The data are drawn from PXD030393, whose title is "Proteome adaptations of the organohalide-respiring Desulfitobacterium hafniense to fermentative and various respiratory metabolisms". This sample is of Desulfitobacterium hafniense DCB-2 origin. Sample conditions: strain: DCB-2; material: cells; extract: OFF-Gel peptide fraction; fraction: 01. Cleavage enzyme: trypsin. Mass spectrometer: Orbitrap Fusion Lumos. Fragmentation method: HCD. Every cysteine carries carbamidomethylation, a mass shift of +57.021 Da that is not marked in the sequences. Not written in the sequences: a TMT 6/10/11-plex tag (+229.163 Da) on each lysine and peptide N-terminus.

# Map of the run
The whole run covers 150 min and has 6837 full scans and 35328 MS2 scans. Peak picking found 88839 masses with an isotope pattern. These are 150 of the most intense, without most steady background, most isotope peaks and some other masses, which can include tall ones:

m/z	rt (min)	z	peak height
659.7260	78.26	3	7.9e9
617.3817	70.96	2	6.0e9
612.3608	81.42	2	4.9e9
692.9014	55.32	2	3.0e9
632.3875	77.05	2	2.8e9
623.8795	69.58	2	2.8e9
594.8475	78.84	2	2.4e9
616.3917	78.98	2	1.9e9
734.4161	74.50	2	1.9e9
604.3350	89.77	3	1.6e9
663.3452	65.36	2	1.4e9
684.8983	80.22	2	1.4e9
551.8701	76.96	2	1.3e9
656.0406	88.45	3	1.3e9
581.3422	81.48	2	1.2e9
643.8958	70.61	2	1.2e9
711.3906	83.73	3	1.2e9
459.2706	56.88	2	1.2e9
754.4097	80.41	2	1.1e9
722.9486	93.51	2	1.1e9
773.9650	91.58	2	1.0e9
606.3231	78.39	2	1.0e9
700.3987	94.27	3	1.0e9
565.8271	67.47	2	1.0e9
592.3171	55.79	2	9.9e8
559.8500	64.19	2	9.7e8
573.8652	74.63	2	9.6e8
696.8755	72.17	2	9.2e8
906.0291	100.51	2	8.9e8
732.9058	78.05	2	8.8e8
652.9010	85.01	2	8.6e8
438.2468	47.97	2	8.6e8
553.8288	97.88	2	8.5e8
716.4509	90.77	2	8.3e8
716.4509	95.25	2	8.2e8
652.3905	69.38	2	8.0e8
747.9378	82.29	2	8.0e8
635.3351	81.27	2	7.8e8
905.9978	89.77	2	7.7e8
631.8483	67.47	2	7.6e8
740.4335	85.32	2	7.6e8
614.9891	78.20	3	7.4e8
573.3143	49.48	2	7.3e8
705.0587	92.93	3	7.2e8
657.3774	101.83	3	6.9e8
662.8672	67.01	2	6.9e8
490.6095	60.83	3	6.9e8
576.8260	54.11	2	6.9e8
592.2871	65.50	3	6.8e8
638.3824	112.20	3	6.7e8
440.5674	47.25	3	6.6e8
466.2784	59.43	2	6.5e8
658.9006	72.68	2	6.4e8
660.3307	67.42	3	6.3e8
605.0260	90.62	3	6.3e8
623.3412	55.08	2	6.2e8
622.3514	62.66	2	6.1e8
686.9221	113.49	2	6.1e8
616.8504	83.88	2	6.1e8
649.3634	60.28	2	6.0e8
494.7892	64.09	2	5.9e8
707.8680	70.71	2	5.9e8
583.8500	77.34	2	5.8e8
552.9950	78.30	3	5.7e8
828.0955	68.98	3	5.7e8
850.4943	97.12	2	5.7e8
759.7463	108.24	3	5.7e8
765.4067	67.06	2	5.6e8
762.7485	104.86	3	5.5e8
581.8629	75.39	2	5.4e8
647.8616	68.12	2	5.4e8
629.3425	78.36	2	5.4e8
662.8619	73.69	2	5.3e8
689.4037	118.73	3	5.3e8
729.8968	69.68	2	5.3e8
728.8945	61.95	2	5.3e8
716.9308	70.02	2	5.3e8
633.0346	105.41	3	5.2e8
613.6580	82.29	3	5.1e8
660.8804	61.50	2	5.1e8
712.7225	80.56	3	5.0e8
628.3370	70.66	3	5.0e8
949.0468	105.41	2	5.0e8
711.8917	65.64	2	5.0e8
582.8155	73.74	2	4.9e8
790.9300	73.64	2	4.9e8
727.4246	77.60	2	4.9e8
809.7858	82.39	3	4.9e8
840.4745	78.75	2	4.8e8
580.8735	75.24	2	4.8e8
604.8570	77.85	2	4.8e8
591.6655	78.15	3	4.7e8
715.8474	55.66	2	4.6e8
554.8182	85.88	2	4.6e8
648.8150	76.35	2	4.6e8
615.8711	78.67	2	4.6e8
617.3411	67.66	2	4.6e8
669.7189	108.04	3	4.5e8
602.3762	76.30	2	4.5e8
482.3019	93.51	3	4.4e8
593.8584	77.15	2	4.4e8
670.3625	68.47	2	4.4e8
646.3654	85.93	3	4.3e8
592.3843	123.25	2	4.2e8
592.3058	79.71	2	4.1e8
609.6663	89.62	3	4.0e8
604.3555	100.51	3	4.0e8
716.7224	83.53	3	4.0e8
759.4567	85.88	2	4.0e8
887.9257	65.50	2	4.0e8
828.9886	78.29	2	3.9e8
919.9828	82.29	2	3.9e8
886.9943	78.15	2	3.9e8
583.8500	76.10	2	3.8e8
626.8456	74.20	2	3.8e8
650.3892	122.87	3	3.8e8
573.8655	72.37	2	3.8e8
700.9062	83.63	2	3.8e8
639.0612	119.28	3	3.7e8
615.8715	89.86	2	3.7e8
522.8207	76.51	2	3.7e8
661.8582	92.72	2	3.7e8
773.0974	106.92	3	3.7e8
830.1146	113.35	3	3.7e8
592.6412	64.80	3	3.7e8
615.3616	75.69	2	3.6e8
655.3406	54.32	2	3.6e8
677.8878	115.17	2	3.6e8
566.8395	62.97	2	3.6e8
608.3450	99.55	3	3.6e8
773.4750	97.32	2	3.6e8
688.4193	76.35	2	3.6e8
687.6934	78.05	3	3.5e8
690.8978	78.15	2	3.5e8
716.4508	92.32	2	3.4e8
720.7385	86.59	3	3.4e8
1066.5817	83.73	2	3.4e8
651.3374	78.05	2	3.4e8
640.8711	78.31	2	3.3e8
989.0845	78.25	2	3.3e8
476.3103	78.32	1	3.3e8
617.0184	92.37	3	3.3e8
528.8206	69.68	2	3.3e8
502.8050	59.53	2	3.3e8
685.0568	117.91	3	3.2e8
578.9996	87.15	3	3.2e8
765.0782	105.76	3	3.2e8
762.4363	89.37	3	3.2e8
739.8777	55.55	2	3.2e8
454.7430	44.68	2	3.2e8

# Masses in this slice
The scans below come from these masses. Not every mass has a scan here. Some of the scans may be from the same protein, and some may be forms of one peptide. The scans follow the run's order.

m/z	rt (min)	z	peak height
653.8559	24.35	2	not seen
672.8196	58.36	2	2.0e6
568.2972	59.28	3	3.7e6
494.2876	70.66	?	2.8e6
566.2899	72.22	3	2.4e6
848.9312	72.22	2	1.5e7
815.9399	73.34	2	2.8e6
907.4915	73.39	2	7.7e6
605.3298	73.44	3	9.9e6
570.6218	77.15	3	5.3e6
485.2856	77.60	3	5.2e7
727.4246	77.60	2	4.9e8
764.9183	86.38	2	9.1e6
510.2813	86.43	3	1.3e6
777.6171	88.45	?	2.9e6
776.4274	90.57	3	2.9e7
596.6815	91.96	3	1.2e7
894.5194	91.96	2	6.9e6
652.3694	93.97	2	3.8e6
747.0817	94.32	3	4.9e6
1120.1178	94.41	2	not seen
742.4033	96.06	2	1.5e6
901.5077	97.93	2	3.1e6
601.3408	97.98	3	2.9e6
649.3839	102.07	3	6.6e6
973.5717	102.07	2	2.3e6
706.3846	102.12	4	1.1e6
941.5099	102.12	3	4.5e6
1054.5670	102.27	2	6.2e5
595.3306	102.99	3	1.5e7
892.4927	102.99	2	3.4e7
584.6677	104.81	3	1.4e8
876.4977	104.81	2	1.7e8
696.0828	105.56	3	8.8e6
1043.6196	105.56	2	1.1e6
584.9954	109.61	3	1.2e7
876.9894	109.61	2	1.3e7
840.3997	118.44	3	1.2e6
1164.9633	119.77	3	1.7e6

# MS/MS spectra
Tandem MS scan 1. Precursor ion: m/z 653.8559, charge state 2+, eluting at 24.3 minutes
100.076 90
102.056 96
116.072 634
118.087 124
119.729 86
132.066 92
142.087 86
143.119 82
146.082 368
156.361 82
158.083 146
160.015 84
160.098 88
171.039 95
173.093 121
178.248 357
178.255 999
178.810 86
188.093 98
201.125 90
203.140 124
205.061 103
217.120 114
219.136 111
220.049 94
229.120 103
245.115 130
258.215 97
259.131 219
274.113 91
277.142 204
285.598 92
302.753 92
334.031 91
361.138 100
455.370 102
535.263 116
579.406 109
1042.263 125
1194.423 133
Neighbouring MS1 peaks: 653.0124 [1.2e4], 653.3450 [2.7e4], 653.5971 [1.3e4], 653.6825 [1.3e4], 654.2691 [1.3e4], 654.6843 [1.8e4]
Interpretation: unassigned

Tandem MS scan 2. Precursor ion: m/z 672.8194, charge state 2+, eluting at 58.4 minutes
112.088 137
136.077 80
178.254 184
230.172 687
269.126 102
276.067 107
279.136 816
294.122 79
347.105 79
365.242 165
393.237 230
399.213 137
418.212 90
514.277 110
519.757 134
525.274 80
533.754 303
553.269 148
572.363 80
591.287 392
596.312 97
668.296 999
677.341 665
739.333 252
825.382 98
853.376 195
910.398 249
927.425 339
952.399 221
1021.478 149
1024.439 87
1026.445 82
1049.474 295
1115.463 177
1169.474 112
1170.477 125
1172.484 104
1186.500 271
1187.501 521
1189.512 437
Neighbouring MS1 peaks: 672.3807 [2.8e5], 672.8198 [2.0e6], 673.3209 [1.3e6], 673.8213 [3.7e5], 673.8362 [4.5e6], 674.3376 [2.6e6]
Interpretation: YCDANGRPY
ID confidence: 99%
Other candidates: none in contention
From: Peptidoglycan-binding LysM (Dhaf_2242, B8FSR2)
What each peak is: imm. R-NH3 112.088 | imm. Y 136.077 | tag ion 230.172 | internal CD 276.067 | y2 279.136 | internal CDA 347.105 | a1 365.242 | b1 393.237 | internal ANGR 399.213 | y3-NH3 418.212 | a2 525.274 | b7²⁺ 533.754 | b2 553.269 | b3 668.296 | y6 677.341 | b4 739.333 | a5 825.382 | b5 853.376 | b6 910.398 | y8 952.399 | b7-NH3 1049.474

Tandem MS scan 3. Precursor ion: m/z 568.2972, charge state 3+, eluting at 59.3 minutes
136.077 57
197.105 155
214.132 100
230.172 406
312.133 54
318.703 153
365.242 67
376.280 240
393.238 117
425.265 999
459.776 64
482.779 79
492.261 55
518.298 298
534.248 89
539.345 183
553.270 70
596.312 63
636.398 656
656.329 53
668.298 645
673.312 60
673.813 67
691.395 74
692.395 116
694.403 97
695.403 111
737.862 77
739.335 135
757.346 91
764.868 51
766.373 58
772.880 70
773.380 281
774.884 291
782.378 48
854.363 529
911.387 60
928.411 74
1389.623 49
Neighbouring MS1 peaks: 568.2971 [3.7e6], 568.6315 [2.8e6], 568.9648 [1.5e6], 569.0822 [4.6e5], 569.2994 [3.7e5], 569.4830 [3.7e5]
Relative to scan 2, this peptide measures about 358.25 Da heavier. The peaks in common include that scan's b1, b2, b3 and b4.
Interpretation: YCDAN[Deamidated]GRPYK
ID confidence: 99%
Other candidates: none in contention
From: Peptidoglycan-binding LysM (Dhaf_2242, B8FSR2)
What each peak is: imm. Y 136.077 | internal GR 214.132 | tag ion 230.172 | y3²⁺ 318.703 | a1 365.242 | y1 376.280 | b1 393.238 | y5²⁺ 425.265 | y6²⁺ 482.779 | y7²⁺ 518.298 | b7²⁺ 534.248 | y2 539.345 | b2 553.270 | y3 636.398 | b3 668.298 | b4 739.335 | b5 854.363 | b6 911.387

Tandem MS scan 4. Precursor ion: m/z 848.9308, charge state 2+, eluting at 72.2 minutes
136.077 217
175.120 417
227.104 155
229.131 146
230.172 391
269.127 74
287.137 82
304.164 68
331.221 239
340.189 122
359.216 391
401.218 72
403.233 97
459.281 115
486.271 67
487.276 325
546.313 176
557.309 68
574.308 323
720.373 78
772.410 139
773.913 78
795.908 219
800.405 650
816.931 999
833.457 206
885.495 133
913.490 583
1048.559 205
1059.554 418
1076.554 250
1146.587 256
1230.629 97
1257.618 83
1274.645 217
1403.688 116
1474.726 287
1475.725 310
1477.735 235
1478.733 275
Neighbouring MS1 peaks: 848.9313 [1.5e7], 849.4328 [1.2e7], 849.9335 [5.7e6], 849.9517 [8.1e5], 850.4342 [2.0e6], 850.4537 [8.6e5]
Interpretation: EQSPELYAM[Oxidation]VER
ID confidence: 99%
Other candidates: none in contention
From: Protease HtpX homolog (htpX, B8G2E4)
What each peak is: imm. Y 136.077 | y1 175.120 | internal PE 227.104 | tag ion 230.172 | y2-NH3 287.137 | y2 304.164 | a1 331.221 | internal PEL 340.189 | b1 359.216 | y3 403.233 | a2 459.281 | y4-CH4SO 486.271 | b2 487.276 | a3 546.313 | y5-CH4SO 557.309 | b3 574.308 | y6-CH4SO 720.373 | a5 772.410 | b5 800.405 | p-CH4SO²⁺ 816.931 | y7-CH4SO 833.457 | a6 885.495 | b6 913.490 | a7 1048.559 | y9-CH4SO 1059.554 | b7 1076.554 | y10-CH4SO 1146.587 | b9-CH4SO 1230.629 | y11-CH4SO 1274.645

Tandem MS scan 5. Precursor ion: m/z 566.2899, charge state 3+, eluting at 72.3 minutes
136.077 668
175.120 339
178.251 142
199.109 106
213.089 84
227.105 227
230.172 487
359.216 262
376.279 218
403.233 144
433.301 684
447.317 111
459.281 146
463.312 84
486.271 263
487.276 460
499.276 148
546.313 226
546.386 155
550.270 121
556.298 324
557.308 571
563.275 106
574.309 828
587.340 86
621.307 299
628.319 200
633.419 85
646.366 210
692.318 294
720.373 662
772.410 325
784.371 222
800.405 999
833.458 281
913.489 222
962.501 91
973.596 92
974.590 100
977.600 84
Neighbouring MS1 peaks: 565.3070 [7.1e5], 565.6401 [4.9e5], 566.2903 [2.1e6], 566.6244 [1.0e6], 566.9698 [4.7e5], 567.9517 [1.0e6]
Same neutral mass as scan 4, in a different charge state and at about the same time. Recurring here: scan 4's b1, b2, b3, b5, b6, y1 and y3.
Interpretation: EQSPELYAM[Oxidation]VER
ID confidence: 99%
Other candidates: none in contention
From: Protease HtpX homolog (htpX, B8G2E4)
What each peak is: imm. Y 136.077 | y1 175.120 | internal PE-CO 199.109 | internal PE 227.105 | tag ion 230.172 | b1 359.216 | y3 403.233 | a2 459.281 | y4-CH4SO 486.271 | b2 487.276 | a3 546.313 | y4 550.270 | b3-H2O 556.298 | y5-CH4SO 557.308 | b3 574.309 | y5 621.307 | y6-CH4SO 720.373 | a5 772.410 | y6 784.371 | b5 800.405 | y7-CH4SO 833.458 | b6 913.489 | y8-CH4SO 962.501

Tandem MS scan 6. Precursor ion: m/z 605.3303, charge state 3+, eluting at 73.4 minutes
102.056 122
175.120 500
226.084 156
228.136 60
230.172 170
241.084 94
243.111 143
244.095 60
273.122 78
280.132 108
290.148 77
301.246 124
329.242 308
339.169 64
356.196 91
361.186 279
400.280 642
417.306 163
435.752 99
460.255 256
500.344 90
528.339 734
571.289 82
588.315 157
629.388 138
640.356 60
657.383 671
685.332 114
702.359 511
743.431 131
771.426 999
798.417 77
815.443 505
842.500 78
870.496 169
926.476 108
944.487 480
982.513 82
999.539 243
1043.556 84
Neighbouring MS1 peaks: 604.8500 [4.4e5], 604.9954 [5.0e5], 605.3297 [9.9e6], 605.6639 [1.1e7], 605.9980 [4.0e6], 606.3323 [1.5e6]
Interpretation: VAQENVELNQVADR
ID confidence: 99%
Other candidates: none in contention
From: Ribosomal protein L11 methyltransferase (prmA, B8FUN2)
What each peak is: imm. E 102.056 | y1 175.120 | internal EN-H2O 226.084 | internal LN 228.136 | tag ion 230.172 | internal NQ 243.111 | internal EN 244.095 | y2-NH3 273.122 | y2 290.148 | a1 301.246 | b1 329.242 | internal LNQ 356.196 | y3 361.186 | b2 400.280 | y4 460.255 | a3 500.344 | b3 528.339 | y5-NH3 571.289 | y5 588.315 | a4 629.388 | b4-NH3 640.356 | b4 657.383 | y6-NH3 685.332 | y6 702.359 | a5 743.431 | b5 771.426 | y7-NH3 798.417 | y7 815.443 | a6 842.500 | b6 870.496 | y8-H2O 926.476 | y8 944.487 | b7-NH3 982.513 | b7 999.539 | y9 1043.556

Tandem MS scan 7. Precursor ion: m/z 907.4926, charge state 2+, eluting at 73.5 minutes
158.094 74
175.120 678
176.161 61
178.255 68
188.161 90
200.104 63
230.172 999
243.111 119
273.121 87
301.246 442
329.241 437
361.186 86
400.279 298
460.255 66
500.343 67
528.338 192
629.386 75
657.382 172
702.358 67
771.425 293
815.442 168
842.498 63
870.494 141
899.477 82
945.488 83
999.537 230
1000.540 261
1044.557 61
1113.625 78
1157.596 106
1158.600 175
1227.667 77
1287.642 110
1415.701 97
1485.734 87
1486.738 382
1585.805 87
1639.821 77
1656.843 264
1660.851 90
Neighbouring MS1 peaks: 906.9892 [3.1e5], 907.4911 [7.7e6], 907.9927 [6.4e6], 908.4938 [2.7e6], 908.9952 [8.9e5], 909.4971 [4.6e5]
Same neutral mass as scan 6, in a different charge state and at about the same time. The peaks in common include that scan's b5, b6, b7, y1, y3, y4, y6 and y7.
Interpretation: VAQENVELNQVADR
ID confidence: 99%
Other candidates: none in contention
From: Ribosomal protein L11 methyltransferase (prmA, B8FUN2)
What each peak is: y1-NH3 158.094 | y1 175.120 | internal AQ 200.104 | tag ion 230.172 | internal NQ 243.111 | y2-NH3 273.121 | a1 301.246 | b1 329.241 | y3 361.186 | b2 400.279 | y4 460.255 | a3 500.343 | b3 528.338 | a4 629.386 | b4 657.382 | y6 702.358 | b5 771.425 | y7 815.442 | a6 842.498 | b6 870.494 | b7 999.537 | b7 isotope 1000.540 | y10 1157.596 | y13 1485.734

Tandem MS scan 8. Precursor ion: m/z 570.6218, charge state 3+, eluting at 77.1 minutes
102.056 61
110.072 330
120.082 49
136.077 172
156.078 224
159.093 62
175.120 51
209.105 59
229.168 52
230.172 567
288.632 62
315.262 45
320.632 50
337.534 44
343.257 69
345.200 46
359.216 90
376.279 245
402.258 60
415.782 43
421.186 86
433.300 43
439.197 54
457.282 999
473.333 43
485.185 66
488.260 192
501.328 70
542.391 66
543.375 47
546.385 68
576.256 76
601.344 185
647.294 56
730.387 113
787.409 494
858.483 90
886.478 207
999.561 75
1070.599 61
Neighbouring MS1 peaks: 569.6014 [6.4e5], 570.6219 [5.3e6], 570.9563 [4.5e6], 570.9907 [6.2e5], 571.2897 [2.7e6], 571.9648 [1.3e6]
Interpretation: EELEGVLAHEM[Oxidation]AH
ID confidence: 98%
Other candidates: none in contention
From: Protease HtpX homolog (htpX, B8G2E4)
What each peak is: imm. E 102.056 | imm. H 110.072 | y1 156.078 | y2-H2O 209.105 | tag ion 230.172 | y5-CH4SO²⁺ 288.632 | y5²⁺ 320.632 | b1 359.216 | y4-CH4SO 439.197 | y4-H2O 485.185 | b2 488.260 | y5-CH4SO 576.256 | b3 601.344 | y6-CH4SO 647.294 | b4 730.387 | b5 787.409 | a6 858.483 | b6 886.478 | b7 999.561 | b8 1070.599

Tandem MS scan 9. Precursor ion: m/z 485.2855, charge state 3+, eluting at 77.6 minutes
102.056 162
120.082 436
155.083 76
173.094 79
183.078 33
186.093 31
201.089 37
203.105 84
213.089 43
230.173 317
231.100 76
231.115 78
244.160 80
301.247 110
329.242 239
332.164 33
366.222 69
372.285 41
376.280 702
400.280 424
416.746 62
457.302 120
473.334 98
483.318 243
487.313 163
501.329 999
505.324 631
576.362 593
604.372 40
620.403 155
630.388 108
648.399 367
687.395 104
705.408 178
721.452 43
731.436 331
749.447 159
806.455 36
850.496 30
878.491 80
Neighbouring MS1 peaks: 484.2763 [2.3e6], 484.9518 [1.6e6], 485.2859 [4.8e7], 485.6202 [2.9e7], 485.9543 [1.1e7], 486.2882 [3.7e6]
Interpretation: VATFTEAEK
ID confidence: 99%
Other candidates: none in contention
From: Peptidoglycan-binding LysM (Dhaf_2242, B8FSR2)
What each peak is: imm. E 102.056 | imm. F 120.082 | internal AT-H2O 155.083 | internal AT 173.094 | internal EA-H2O 183.078 | internal EA 201.089 | internal TE-CO 203.105 | internal TE-H2O 213.089 | tag ion 230.173 | internal TE 231.100 | y2-H2O²⁺ 244.160 | a1 301.247 | b1 329.242 | a2 372.285 | y1 376.280 | b2 400.280 | a3 473.334 | b3-H2O 483.318 | y2-H2O 487.313 | b3 501.329 | y2 505.324 | y3 576.362 | a4 620.403 | b4-H2O 630.388 | b4 648.399 | y4-H2O 687.395 | y4 705.408 | a5 721.452 | b5-H2O 731.436 | b5 749.447 | y5 806.455 | a6 850.496 | b6 878.491

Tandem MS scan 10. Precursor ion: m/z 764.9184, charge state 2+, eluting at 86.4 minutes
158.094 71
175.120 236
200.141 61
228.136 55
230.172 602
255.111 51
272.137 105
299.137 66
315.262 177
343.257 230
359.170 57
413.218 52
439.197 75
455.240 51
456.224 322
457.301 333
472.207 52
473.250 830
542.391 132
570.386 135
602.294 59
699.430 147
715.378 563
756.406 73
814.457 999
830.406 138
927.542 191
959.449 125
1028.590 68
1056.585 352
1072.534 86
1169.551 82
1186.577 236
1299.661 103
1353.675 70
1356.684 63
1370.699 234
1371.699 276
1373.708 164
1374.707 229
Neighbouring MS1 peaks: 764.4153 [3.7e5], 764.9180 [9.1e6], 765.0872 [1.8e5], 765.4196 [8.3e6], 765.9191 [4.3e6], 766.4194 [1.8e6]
Interpretation: LNIEDIEPSNR
ID confidence: 99%
Other candidates: none in contention
From: ABC transporter related (Dhaf_1560, B8FP85)
What each peak is: y1-NH3 158.094 | y1 175.120 | internal NI-CO 200.141 | internal NI 228.136 | tag ion 230.172 | y2-NH3 272.137 | internal PSN 299.137 | a1 315.262 | b1 343.257 | y3-NH3 359.170 | y4-H2O 455.240 | y4-NH3 456.224 | b2 457.301 | internal NIED 472.207 | y4 473.250 | a3 542.391 | b3 570.386 | y5 602.294 | b4 699.430 | y6 715.378 | p-NH3²⁺ 756.406 | b5 814.457 | y7 830.406 | b6 927.542 | y8 959.449 | a7 1028.590 | b7 1056.585 | y9 1072.534 | y10-NH3 1169.551 | y10 1186.577

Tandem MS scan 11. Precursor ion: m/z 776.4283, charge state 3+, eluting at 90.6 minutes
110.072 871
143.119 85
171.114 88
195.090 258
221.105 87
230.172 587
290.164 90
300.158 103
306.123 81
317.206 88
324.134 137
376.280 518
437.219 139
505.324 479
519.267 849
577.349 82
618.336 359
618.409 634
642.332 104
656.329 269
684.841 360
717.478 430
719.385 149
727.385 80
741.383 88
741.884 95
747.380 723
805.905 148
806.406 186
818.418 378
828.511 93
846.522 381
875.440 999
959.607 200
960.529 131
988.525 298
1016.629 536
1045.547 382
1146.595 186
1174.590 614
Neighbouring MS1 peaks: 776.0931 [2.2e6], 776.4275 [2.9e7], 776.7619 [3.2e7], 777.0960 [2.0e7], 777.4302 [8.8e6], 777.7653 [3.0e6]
Interpretation: SSDVEAGLGEHGLEVLEK
ID confidence: 99%
Other candidates: none in contention
From: Ribosomal protein L11 methyltransferase (prmA, B8FUN2)
What each peak is: imm. H 110.072 | internal GL-CO 143.119 | internal GL 171.114 | internal HG 195.090 | tag ion 230.172 | internal VEA 300.158 | internal GEH-H2O 306.123 | b1 317.206 | internal GEH 324.134 | y1 376.280 | internal LGEH 437.219 | y2 505.324 | b3 519.267 | y8²⁺ 577.349 | b4 618.336 | y3 618.409 | b11²⁺ 656.329 | b12²⁺ 684.841 | y4 717.478 | a5 719.385 | b13²⁺ 741.383 | b13²⁺ isotope 741.884 | b5 747.380 | b14²⁺ 805.905 | b14²⁺ isotope 806.406 | b6 818.418 | y5-H2O 828.511 | y5 846.522 | b7 875.440 | y6 959.607 | a8 960.529 | b8 988.525 | y7 1016.629 | b9 1045.547 | a10 1146.595 | b10 1174.590

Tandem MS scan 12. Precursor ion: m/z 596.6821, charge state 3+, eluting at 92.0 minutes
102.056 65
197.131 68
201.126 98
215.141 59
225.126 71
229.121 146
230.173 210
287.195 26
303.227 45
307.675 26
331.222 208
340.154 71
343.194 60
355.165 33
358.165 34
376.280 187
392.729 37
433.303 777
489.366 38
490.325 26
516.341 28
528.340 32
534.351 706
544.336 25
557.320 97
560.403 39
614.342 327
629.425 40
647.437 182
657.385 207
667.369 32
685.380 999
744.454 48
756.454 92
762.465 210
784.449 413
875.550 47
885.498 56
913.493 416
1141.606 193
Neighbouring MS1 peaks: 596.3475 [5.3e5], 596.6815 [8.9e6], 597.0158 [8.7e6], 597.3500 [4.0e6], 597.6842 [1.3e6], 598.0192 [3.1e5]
Interpretation: TPEGAVELDLTGK
ID confidence: 99%
Other candidates: none in contention
From: YlxR domain-containing protein (Dhaf_3678, B8FR08)
What each peak is: imm. E 102.056 | internal LT-H2O 197.131 | internal VE-CO 201.126 | internal LT 215.141 | internal VE 229.121 | tag ion 230.173 | a1 303.227 | b1 331.222 | internal ELD-H2O 340.154 | internal PEGA 355.165 | internal ELD 358.165 | y1 376.280 | y2 433.303 | y3-H2O 516.341 | y3 534.351 | b3 557.320 | b4 614.342 | y4-H2O 629.425 | y4 647.437 | a5 657.385 | b5-H2O 667.369 | b5 685.380 | y5-H2O 744.454 | a6 756.454 | y5 762.465 | b6 784.449 | y6 875.550 | a7 885.498 | b7 913.493 | b9 1141.606

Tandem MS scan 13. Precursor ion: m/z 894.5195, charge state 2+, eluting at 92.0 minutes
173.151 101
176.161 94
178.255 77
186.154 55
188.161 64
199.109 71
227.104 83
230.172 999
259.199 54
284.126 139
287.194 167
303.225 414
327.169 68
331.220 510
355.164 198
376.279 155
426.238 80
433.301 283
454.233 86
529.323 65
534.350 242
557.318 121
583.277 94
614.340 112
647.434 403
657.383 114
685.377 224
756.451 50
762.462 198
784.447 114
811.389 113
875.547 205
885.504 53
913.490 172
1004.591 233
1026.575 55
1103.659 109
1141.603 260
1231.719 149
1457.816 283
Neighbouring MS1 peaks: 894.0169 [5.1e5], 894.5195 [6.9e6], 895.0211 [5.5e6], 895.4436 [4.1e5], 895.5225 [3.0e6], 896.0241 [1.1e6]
Same neutral mass as scan 12, in a different charge state and at about the same time. Recurring here: scan 12's b7, b9, y1, y2, y3, y4, y5 and y6.
Interpretation: TPEGAVELDLTGK
ID confidence: 99%
Other candidates: none in contention
From: YlxR domain-containing protein (Dhaf_3678, B8FR08)
What each peak is: internal PE-CO 199.109 | internal PE 227.104 | tag ion 230.172 | internal PEG 284.126 | a1 303.225 | b1 331.220 | internal PEGA 355.164 | y1 376.279 | y2 433.301 | internal PEGAV 454.233 | a3 529.323 | y3 534.350 | b3 557.318 | internal PEGAVE 583.277 | b4 614.340 | y4 647.434 | a5 657.383 | b5 685.377 | a6 756.451 | y5 762.462 | b6 784.447 | y6 875.547 | b7 913.490 | y7 1004.591 | b8 1026.575 | y8 1103.659 | b9 1141.603 | y10 1231.719 | y12 1457.816

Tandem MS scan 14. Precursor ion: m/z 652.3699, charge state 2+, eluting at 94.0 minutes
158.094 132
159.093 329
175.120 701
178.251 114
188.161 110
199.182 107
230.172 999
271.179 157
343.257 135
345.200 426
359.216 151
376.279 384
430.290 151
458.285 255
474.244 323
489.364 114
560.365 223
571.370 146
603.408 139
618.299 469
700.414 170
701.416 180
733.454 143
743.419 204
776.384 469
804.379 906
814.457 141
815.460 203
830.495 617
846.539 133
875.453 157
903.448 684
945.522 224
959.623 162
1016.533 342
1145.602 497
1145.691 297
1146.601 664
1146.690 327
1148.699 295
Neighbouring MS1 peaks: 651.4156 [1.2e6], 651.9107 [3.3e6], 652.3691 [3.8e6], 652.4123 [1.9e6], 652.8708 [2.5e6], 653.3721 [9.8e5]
Interpretation: EDSGWVLLR
ID confidence: 99%
Other candidates: none in contention
From: Ribosomal protein L11 methyltransferase (prmA, B8FUN2)
What each peak is: y1-NH3 158.094 | imm. W 159.093 | y1 175.120 | tag ion 230.172 | y2-NH3 271.179 | b1 359.216 | b2 474.244 | b4 618.299 | a5 776.384 | b5 804.379 | y7 830.495 | a6 875.453 | b6 903.448 | y8 945.522 | b7 1016.533

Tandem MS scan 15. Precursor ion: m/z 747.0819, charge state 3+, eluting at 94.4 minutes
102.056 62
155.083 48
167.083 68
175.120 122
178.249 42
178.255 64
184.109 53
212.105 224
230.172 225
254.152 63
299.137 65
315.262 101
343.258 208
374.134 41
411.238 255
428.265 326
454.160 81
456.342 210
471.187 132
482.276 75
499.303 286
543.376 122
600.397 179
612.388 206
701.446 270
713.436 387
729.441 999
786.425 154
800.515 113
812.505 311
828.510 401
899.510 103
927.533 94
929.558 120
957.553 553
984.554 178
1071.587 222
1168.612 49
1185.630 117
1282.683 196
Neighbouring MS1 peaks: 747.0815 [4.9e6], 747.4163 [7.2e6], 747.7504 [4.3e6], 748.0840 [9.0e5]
Interpretation: ILSGEVEPNSGDVTIAPGVR
ID confidence: 99%
Other candidates: none in contention
From: ABC transporter related (Dhaf_1560, B8FP85)
What each peak is: imm. E 102.056 | internal PG 155.083 | y1 175.120 | internal PN-CO 184.109 | internal PN 212.105 | tag ion 230.172 | internal PGV 254.152 | internal PNS 299.137 | a1 315.262 | b1 343.258 | internal NSGD 374.134 | y4-NH3 411.238 | y4 428.265 | b2 456.342 | internal PNSGD 471.187 | y5-NH3 482.276 | y5 499.303 | b3 543.376 | b4 600.397 | y6 612.388 | a5 701.446 | y7 713.436 | b5 729.441 | a6 800.515 | y8 812.505 | b6 828.510 | y9 927.533 | a7 929.558 | b7 957.553 | y10 984.554 | y11 1071.587 | y12-NH3 1168.612 | y12 1185.630 | y13 1282.683

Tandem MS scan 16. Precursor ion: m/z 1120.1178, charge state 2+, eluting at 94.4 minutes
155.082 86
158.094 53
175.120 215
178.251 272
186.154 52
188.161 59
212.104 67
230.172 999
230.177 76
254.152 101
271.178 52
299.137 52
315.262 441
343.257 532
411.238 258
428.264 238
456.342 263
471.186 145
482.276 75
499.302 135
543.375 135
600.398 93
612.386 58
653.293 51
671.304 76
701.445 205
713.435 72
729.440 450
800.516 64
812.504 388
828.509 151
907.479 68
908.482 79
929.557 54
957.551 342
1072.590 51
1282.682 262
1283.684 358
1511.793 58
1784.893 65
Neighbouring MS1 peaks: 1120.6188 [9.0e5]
The same neutral mass as scan 15, in a different charge state and at about the same time. Shared peaks include that scan's b7, y1, y4, y5, y6, y7, y8 and y13.
Interpretation: ILSGEVEPNSGDVTIAPGVR
ID confidence: 99%
Other candidates: none in contention
From: ABC transporter related (Dhaf_1560, B8FP85)
What each peak is: internal PG 155.082 | y1-NH3 158.094 | y1 175.120 | internal PN 212.104 | tag ion 230.172 | internal PGV 254.152 | internal PNS 299.137 | a1 315.262 | b1 343.257 | y4-NH3 411.238 | y4 428.264 | b2 456.342 | internal PNSGD 471.186 | y5-NH3 482.276 | y5 499.302 | b3 543.375 | b4 600.398 | y6 612.386 | a5 701.445 | y7 713.435 | b5 729.440 | a6 800.516 | y8 812.504 | b6 828.509 | a7 929.557 | b7 957.551 | y13 1282.682 | y13 isotope 1283.684

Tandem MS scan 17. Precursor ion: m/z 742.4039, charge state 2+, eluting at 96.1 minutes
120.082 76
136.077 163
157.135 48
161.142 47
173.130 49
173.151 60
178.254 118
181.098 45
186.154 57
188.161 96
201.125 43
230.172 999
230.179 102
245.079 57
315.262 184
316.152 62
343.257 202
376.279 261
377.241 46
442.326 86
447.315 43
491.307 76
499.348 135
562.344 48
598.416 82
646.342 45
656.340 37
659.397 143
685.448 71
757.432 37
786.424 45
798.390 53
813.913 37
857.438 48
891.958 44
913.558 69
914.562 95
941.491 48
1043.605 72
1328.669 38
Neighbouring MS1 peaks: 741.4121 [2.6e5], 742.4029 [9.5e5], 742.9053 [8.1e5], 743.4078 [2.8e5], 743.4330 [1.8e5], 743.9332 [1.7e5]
Interpretation: FYEEYFK
ID confidence: 40%
Other candidates: anything else (prob. 60%)
From: Peptidoglycan-binding LysM (Dhaf_2242, B8FSR2), if the peptide is right
What each peak is: imm. F 120.082 | imm. Y 136.077 | tag ion 230.172 | y1 376.279 | b1 377.241 | b4 798.390

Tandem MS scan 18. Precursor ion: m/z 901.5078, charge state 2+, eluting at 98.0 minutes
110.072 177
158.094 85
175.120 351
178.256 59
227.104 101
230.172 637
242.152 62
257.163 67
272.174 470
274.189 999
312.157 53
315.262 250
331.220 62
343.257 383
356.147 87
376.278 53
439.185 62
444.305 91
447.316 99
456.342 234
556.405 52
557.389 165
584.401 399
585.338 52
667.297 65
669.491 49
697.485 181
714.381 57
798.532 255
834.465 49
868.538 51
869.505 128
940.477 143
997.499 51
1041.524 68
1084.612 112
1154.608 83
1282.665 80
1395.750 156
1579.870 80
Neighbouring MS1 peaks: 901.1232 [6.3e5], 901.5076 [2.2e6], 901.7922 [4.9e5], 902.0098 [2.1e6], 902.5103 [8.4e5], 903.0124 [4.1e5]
Interpretation: IIQITPEEM[Oxidation]LDVR
ID confidence: 99%
Other candidates: none in contention
From: ABC transporter related (Dhaf_1560, B8FP85)
What each peak is: y1-NH3 158.094 | y1 175.120 | internal PE 227.104 | tag ion 230.172 | internal IQ 242.152 | y2-NH3 257.163 | y2 274.189 | a1 315.262 | b1 343.257 | internal PEE 356.147 | b2 456.342 | a3 556.405 | b3 584.401 | y5-CH4SO 585.338 | a4 669.491 | b4 697.485 | y6-CH4SO 714.381 | b5 798.532 | p-CH4SO²⁺ 869.505 | y8-CH4SO 940.477 | y9-CH4SO 1041.524 | y10-CH4SO 1154.608 | y11-CH4SO 1282.665 | y12-CH4SO 1395.750

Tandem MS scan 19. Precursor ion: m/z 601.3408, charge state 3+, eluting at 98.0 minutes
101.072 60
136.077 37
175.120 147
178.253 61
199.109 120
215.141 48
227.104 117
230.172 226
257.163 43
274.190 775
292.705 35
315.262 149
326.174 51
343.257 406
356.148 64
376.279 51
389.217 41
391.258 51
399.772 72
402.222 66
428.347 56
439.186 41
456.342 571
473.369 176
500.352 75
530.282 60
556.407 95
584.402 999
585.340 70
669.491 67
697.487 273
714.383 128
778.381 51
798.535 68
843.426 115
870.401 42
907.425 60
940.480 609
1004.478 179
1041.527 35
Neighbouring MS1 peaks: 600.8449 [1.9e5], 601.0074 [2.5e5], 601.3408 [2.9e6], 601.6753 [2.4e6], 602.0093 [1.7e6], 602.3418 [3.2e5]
Same neutral mass as scan 18, in a different charge state and at about the same time. Shared peaks include that scan's b1, b2, b3, b4, b5, y1 and y2.
Interpretation: IIQITPEEM[Oxidation]LDVR
ID confidence: 99%
Other candidates: none in contention
From: ABC transporter related (Dhaf_1560, B8FP85)
What each peak is: imm. Q 101.072 | y1 175.120 | internal TP 199.109 | internal IT 215.141 | internal PE 227.104 | tag ion 230.172 | y2-NH3 257.163 | y2 274.190 | a1 315.262 | b1 343.257 | internal PEE 356.148 | y3 389.217 | a2 428.347 | b2 456.342 | a3 556.407 | b3 584.402 | y5-CH4SO 585.340 | a4 669.491 | b4 697.487 | y6-CH4SO 714.383 | y6 778.381 | b5 798.535 | y7-CH4SO 843.426 | y7 907.425 | y8-CH4SO 940.480 | y8 1004.478 | y9-CH4SO 1041.527

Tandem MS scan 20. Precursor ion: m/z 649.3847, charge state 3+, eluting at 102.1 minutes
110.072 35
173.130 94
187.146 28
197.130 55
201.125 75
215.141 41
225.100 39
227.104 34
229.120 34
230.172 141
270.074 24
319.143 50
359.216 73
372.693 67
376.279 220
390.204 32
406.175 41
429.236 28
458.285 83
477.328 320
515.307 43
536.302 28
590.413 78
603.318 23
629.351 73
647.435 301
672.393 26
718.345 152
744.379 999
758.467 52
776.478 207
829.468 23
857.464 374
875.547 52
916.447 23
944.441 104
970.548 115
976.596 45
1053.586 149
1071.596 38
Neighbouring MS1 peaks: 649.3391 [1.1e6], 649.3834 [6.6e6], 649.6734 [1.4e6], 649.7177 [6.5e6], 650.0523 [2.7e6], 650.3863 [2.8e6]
Interpretation: EVGNDILTVEGLTK
ID confidence: 99%
Other candidates: none in contention
From: ABC transporter related (Dhaf_1560, B8FP85)
What each peak is: internal TV-CO 173.130 | internal LT-CO 187.146 | internal LT-H2O 197.130 | internal TV 201.125 | internal LT 215.141 | internal DI 229.120 | tag ion 230.172 | b1 359.216 | y1 376.279 | b2 458.285 | y2 477.328 | b3 515.307 | y3 590.413 | b4 629.351 | y4 647.435 | b5 744.379 | y5-H2O 758.467 | y5 776.478 | a6 829.468 | b6 857.464 | y6 875.547 | b7 970.548 | y7 976.596 | b8-H2O 1053.586 | b8 1071.596

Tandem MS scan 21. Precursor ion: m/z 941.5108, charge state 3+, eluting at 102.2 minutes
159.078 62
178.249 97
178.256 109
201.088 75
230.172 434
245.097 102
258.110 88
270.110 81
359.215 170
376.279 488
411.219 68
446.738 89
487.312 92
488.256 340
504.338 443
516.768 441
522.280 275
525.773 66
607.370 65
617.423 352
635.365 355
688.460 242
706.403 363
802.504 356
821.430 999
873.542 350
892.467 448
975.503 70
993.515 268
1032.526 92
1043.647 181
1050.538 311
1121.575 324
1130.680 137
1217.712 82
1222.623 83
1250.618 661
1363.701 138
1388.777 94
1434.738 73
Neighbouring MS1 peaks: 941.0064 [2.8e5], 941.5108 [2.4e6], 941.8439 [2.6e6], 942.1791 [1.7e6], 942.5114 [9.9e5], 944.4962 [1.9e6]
Interpretation: EYLADATGAEIAGNSSGLANALQK
ID confidence: 99%
Other candidates: none in contention
From: Protease HtpX homolog (htpX, B8G2E4)
What each peak is: internal TG 159.078 | internal AE 201.088 | tag ion 230.172 | internal ADA 258.110 | b1 359.215 | y1 376.279 | y2-NH3 487.312 | y2 504.338 | b2 522.280 | a3 607.370 | y3 617.423 | b3 635.365 | y4 688.460 | b4 706.403 | y5 802.504 | b5 821.430 | y6 873.542 | b6 892.467 | b7-H2O 975.503 | b7 993.515 | b8-H2O 1032.526 | y8 1043.647 | b8 1050.538 | b9 1121.575 | y9 1130.680 | y10 1217.712 | a10 1222.623 | b10 1250.618 | b11 1363.701 | y12 1388.777 | b12 1434.738

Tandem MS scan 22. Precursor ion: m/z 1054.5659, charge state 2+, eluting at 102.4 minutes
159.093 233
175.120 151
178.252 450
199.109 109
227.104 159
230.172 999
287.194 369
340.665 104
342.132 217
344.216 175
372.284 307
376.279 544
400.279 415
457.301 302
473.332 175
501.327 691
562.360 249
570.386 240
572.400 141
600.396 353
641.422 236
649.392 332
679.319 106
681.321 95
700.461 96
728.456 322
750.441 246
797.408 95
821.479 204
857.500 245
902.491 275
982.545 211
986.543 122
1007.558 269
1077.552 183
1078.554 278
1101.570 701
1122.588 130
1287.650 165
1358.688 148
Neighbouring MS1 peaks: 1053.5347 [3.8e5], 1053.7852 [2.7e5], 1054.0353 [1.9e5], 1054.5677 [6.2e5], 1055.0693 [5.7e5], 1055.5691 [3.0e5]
Interpretation: GLTVQEEDWATSWK
ID confidence: 99%
Other candidates: none in contention
From: Ribosomal protein L11 methyltransferase (prmA, B8FUN2)
What each peak is: imm. W 159.093 | tag ion 230.172 | b1 287.194 | a2 372.284 | y1 376.279 | b2 400.279 | a3 473.332 | b3 501.327 | y2 562.360 | a4 572.400 | b4 600.396 | y3 649.392 | a5 700.461 | b5 728.456 | y4 750.441 | y5 821.479 | b6 857.500 | b7 986.543 | y6 1007.558 | b8 1101.570 | y7 1122.588 | b9 1287.650 | b10 1358.688

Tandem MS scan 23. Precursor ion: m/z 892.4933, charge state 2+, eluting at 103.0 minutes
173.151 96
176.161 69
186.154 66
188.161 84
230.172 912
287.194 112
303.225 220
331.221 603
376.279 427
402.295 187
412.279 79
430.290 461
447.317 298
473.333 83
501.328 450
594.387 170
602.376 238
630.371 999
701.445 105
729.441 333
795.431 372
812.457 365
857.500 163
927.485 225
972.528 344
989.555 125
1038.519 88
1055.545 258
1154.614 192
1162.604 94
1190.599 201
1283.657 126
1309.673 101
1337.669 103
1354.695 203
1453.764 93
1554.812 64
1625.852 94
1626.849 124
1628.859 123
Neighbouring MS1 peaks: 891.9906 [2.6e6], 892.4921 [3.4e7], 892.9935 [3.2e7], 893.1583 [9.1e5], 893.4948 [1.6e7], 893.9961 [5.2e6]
Interpretation: TVAEVQDW[Dioxidation]FAK
ID confidence: 90%
Other candidates: none in contention
From: Peptidoglycan-binding LysM (Dhaf_2242, B8FSR2)
What each peak is: tag ion 230.172 | a1 303.225 | b1 331.221 | y1 376.279 | a2 402.295 | b2-H2O 412.279 | b2 430.290 | y2 447.317 | a3 473.333 | b3 501.328 | y3 594.387 | a4 602.376 | b4 630.371 | a5 701.445 | b5 729.441 | y4-NH3 795.431 | y4 812.457 | b6 857.500 | y5 927.485 | b7 972.528 | y6-NH3 1038.519 | y6 1055.545 | y7 1154.614 | a8 1162.604 | b8 1190.599 | y8 1283.657 | a9 1309.673 | b9 1337.669 | y9 1354.695 | y10 1453.764

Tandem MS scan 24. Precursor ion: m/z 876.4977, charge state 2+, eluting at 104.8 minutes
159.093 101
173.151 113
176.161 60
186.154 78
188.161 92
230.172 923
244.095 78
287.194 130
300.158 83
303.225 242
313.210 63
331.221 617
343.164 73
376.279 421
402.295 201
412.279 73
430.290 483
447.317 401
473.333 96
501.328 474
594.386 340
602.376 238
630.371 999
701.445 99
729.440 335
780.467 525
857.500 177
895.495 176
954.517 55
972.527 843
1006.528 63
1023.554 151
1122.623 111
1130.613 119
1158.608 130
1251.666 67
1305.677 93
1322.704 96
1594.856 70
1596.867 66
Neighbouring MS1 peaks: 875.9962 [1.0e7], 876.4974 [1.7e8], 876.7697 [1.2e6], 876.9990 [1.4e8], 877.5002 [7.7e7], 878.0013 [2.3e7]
Compared with scan 23, the neutral mass is about 31.99 Da lighter. Shared peaks include that scan's b3, b4, b5, b6, b7, y1, y2 and y3. Moved by the same mass: that scan's b8 to 1158.608, b9 to 1305.677, y4 to 780.467, y5 to 895.495, y6 to 1023.554.
Interpretation: TVAEVQDWFAK
ID confidence: 99%
Other candidates: none in contention
From: Peptidoglycan-binding LysM (Dhaf_2242, B8FSR2)
What each peak is: imm. W 159.093 | tag ion 230.172 | internal QD 244.095 | internal VAE 300.158 | a1 303.225 | b1 331.221 | internal VQD 343.164 | y1 376.279 | a2 402.295 | b2-H2O 412.279 | b2 430.290 | y2 447.317 | a3 473.333 | b3 501.328 | y3 594.386 | a4 602.376 | b4 630.371 | a5 701.445 | b5 729.440 | y4 780.467 | b6 857.500 | y5 895.495 | b7-H2O 954.517 | b7 972.527 | y6-NH3 1006.528 | y6 1023.554 | y7 1122.623 | a8 1130.613 | b8 1158.608 | y8 1251.666 | b9 1305.677 | y9 1322.704

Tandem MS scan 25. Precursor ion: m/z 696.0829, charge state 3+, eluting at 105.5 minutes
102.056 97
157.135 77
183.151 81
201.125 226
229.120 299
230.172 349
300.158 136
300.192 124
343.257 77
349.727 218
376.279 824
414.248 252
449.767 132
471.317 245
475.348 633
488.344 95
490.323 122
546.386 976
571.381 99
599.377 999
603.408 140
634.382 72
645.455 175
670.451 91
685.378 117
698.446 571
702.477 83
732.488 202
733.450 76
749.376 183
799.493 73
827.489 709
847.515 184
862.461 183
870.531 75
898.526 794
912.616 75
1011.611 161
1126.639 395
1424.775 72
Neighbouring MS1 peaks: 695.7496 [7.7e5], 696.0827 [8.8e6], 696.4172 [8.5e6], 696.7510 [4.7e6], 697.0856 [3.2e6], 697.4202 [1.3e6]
Interpretation: LGAQVEAIDLDSVAVK
ID confidence: 99%
Other candidates: none in contention
From: Ribosomal protein L11 methyltransferase (prmA, B8FUN2)
What each peak is: imm. E 102.056 | internal VE-CO 201.125 | internal VE 229.120 | tag ion 230.172 | internal VEA 300.158 | b1 343.257 | y1 376.279 | b3 471.317 | y2 475.348 | y3 546.386 | a4 571.381 | b4 599.377 | y4 645.455 | a5 670.451 | b5 698.446 | y5 732.488 | a6 799.493 | b6 827.489 | y6 847.515 | a7 870.531 | b7 898.526 | b8 1011.611 | b9 1126.639

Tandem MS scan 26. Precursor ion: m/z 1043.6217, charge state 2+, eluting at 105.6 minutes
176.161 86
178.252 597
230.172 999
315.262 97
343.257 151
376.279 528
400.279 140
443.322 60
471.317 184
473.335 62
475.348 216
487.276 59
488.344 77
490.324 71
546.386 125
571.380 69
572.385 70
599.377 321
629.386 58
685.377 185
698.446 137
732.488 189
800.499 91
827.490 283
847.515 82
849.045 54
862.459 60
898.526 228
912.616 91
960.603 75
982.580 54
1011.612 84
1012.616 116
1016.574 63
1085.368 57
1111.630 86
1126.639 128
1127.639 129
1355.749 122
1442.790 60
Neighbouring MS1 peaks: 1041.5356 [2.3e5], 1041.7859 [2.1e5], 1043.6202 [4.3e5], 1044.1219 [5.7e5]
Same neutral mass as scan 25, at another charge and at about the same time. Recurring here: scan 25's b7, b8, b9, y1, y2, y3, y5 and y6.
Interpretation: LGAQVEAIDLDSVAVK
ID confidence: 99%
Other candidates: none in contention
From: Ribosomal protein L11 methyltransferase (prmA, B8FUN2)
What each peak is: tag ion 230.172 | a1 315.262 | b1 343.257 | y1 376.279 | b2 400.279 | a3 443.322 | b3 471.317 | y2 475.348 | y3 546.386 | a4 571.380 | b4 599.377 | b5 698.446 | y5 732.488 | b6 827.490 | y6 847.515 | b7 898.526 | y7 960.603 | b8 1011.612 | b9 1126.639 | b9 isotope 1127.639

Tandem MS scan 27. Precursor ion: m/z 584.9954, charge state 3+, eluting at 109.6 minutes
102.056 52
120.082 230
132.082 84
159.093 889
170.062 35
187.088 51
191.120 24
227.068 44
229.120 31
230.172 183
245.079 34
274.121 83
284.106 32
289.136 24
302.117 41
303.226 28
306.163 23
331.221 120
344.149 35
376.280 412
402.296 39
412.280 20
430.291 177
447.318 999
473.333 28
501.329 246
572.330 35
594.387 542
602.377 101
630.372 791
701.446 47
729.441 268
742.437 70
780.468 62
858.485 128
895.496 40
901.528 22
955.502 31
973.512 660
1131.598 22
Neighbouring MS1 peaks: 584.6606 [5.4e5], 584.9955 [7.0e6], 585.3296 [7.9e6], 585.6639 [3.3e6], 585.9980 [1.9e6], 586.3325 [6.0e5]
Against scan 24, the neutral mass is about 0.98 Da heavier. Recurring here: scan 24's b3, b4, b5, y1, y2, y3, y4 and y5. Shifted by that mass: that scan's b6 to 858.485, b7 to 973.512.
Interpretation: TVAEVQ[Deamidated]DWFAK
ID confidence: 99%
Other candidates: none in contention
From: Peptidoglycan-binding LysM (Dhaf_2242, B8FSR2)
What each peak is: imm. E 102.056 | imm. F 120.082 | imm. W 159.093 | internal EV 229.120 | tag ion 230.172 | internal Q[Deamidated]D 245.079 | internal DW-CO 274.121 | internal DW 302.117 | a1 303.226 | b1 331.221 | internal VQ[Deamidated]D 344.149 | y1 376.280 | a2 402.296 | b2-H2O 412.280 | b2 430.291 | y2 447.318 | a3 473.333 | b3 501.329 | y3 594.387 | a4 602.377 | b4 630.372 | a5 701.446 | b5 729.441 | y4 780.468 | b6 858.485 | y5 895.496 | b7-H2O 955.502 | b7 973.512

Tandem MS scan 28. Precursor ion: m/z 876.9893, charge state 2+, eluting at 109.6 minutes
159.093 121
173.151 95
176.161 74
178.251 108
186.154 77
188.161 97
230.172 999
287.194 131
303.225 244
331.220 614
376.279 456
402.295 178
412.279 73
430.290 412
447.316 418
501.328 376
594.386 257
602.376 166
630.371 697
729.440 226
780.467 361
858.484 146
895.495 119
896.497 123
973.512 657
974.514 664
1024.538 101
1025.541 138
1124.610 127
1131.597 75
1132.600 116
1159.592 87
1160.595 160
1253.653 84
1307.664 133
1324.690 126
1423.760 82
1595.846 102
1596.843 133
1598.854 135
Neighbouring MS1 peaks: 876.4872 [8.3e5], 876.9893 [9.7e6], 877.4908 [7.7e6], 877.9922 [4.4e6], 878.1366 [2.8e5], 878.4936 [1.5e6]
Same neutral mass as scan 27, at another charge and at about the same time. The peaks in common include scan 27's b5, b6, b7, y1, y2, y3, y4 and y5.
Interpretation: TVAEVQ[Deamidated]DWFAK
ID confidence: 99%
Other candidates: none in contention
From: Peptidoglycan-binding LysM (Dhaf_2242, B8FSR2)
What each peak is: imm. W 159.093 | tag ion 230.172 | a1 303.225 | b1 331.220 | y1 376.279 | a2 402.295 | b2-H2O 412.279 | b2 430.290 | y2 447.316 | b3 501.328 | y3 594.386 | a4 602.376 | b4 630.371 | b5 729.440 | y4 780.467 | b6 858.484 | y5 895.495 | y5 isotope 896.497 | b7 973.512 | b7 isotope 974.514 | y6 1024.538 | a8 1131.597 | b8 1159.592

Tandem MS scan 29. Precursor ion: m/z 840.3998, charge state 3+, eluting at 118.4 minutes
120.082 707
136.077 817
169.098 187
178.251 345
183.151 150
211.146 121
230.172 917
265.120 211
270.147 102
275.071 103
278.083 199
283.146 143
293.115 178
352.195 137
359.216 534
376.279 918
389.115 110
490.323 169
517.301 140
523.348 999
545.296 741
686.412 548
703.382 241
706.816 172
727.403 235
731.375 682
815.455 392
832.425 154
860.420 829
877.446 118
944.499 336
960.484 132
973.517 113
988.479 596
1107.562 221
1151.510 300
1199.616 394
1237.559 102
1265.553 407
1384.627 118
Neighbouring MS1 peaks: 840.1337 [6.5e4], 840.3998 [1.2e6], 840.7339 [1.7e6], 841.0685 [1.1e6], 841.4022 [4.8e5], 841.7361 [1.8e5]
Interpretation: EWWEQM[Dioxidation]NFYEEYFK
ID confidence: 90%
Other candidates: none in contention
From: Peptidoglycan-binding LysM (Dhaf_2242, B8FSR2)
What each peak is: imm. F 120.082 | imm. Y 136.077 | tag ion 230.172 | internal YE-CO 265.120 | internal M[Dioxidation]N 278.083 | internal YE 293.115 | b1 359.216 | y1 376.279 | a2 517.301 | y2 523.348 | b2 545.296 | y3 686.412 | a3 703.382 | b3 731.375 | y4 815.455 | a4 832.425 | b4 860.420 | y5 944.499 | a5 960.484 | b5 988.479 | y6 1107.562 | b6 1151.510 | a7 1237.559 | b7 1265.553

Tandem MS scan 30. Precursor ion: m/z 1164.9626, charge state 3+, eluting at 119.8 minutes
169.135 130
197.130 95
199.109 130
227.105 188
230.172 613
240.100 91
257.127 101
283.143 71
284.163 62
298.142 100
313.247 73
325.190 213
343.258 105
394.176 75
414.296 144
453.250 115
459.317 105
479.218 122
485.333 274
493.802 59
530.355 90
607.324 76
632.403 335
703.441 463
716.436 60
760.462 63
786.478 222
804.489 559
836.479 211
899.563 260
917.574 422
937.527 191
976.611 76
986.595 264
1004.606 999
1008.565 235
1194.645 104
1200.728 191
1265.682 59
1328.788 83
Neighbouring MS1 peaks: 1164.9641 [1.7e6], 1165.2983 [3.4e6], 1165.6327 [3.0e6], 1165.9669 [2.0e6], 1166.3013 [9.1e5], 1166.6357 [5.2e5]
Interpretation: unassigned

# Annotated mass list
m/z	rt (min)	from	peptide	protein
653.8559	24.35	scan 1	unknown	-
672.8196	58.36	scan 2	YCDANGRPY	Peptidoglycan-binding LysM (B8FSR2)
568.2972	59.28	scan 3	YCDAN[Deamidated]GRPYK	Peptidoglycan-binding LysM (B8FSR2)
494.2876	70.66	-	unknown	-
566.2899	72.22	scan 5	EQSPELYAM[Oxidation]VER	htpX
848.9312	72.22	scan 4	EQSPELYAM[Oxidation]VER	htpX
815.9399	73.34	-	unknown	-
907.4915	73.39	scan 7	VAQENVELNQVADR	prmA
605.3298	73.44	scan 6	VAQENVELNQVADR	prmA
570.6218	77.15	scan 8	EELEGVLAHEM[Oxidation]AH	htpX
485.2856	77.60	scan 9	VATFTEAEK	Peptidoglycan-binding LysM (B8FSR2)
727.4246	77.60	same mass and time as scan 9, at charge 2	VATFTEAEK	Peptidoglycan-binding LysM (B8FSR2)
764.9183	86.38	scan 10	LNIEDIEPSNR	ABC transporter related (B8FP85)
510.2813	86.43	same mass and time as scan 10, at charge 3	LNIEDIEPSNR	ABC transporter related (B8FP85)
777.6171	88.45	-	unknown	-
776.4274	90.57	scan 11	SSDVEAGLGEHGLEVLEK	prmA
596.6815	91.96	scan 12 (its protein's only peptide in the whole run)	TPEGAVELDLTGK	YlxR domain-containing protein (B8FR08) (rests on one peptide)
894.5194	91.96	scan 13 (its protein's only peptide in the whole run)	TPEGAVELDLTGK	YlxR domain-containing protein (B8FR08) (rests on one peptide)
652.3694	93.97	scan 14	EDSGWVLLR	prmA
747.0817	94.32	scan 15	ILSGEVEPNSGDVTIAPGVR	ABC transporter related (B8FP85)
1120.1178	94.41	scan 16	ILSGEVEPNSGDVTIAPGVR	ABC transporter related (B8FP85)
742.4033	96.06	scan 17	FYEEYFK (only a guess)	Peptidoglycan-binding LysM (B8FSR2), if the peptide is right
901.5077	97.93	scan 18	IIQITPEEM[Oxidation]LDVR	ABC transporter related (B8FP85)
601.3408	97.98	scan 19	IIQITPEEM[Oxidation]LDVR	ABC transporter related (B8FP85)
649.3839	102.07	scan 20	EVGNDILTVEGLTK	ABC transporter related (B8FP85)
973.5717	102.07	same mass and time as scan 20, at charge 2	EVGNDILTVEGLTK	ABC transporter related (B8FP85)
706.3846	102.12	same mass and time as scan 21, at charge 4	EYLADATGAEIAGNSSGLANALQK	htpX
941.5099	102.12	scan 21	EYLADATGAEIAGNSSGLANALQK	htpX
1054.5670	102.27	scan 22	GLTVQEEDWATSWK	prmA
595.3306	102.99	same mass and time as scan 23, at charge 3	TVAEVQDW[Dioxidation]FAK	Peptidoglycan-binding LysM (B8FSR2)
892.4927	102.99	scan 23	TVAEVQDW[Dioxidation]FAK	Peptidoglycan-binding LysM (B8FSR2)
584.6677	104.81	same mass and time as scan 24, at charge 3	TVAEVQDWFAK	Peptidoglycan-binding LysM (B8FSR2)
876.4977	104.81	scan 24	TVAEVQDWFAK	Peptidoglycan-binding LysM (B8FSR2)
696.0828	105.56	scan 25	LGAQVEAIDLDSVAVK	prmA
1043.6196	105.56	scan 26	LGAQVEAIDLDSVAVK	prmA
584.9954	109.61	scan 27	TVAEVQ[Deamidated]DWFAK	Peptidoglycan-binding LysM (B8FSR2)
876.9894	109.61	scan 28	TVAEVQ[Deamidated]DWFAK	Peptidoglycan-binding LysM (B8FSR2)
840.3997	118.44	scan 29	EWWEQM[Dioxidation]NFYEEYFK	Peptidoglycan-binding LysM (B8FSR2)
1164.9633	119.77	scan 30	unknown	-

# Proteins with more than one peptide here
- Scans 2, 3, 9, 23, 24, 27, 28 and 29: 5 peptides of Peptidoglycan-binding LysM (Dhaf_2242, B8FSR2). These scans cover residues 239-252, 255-275 and 290-298 of its 334 residues. Scan 17 may belong here too.
- Scans 4, 5, 8 and 21: 3 peptides of Protease HtpX homolog (htpX, B8G2E4). These scans cover residues 68-79, 126-138 and 209-232 of its 285 residues.
- Scans 6, 7, 11, 14, 22, 25 and 26: 5 peptides of Ribosomal protein L11 methyltransferase (prmA, B8FUN2). These scans cover residues 100-113, 193-222, 277-294 and 296-304 of its 312 residues.
- Scans 10, 15, 16, 18, 19 and 20: 4 peptides of ABC transporter related (Dhaf_1560, B8FP85). These scans cover residues 70-89, 316-326, 338-351 and 529-541 of its 554 residues.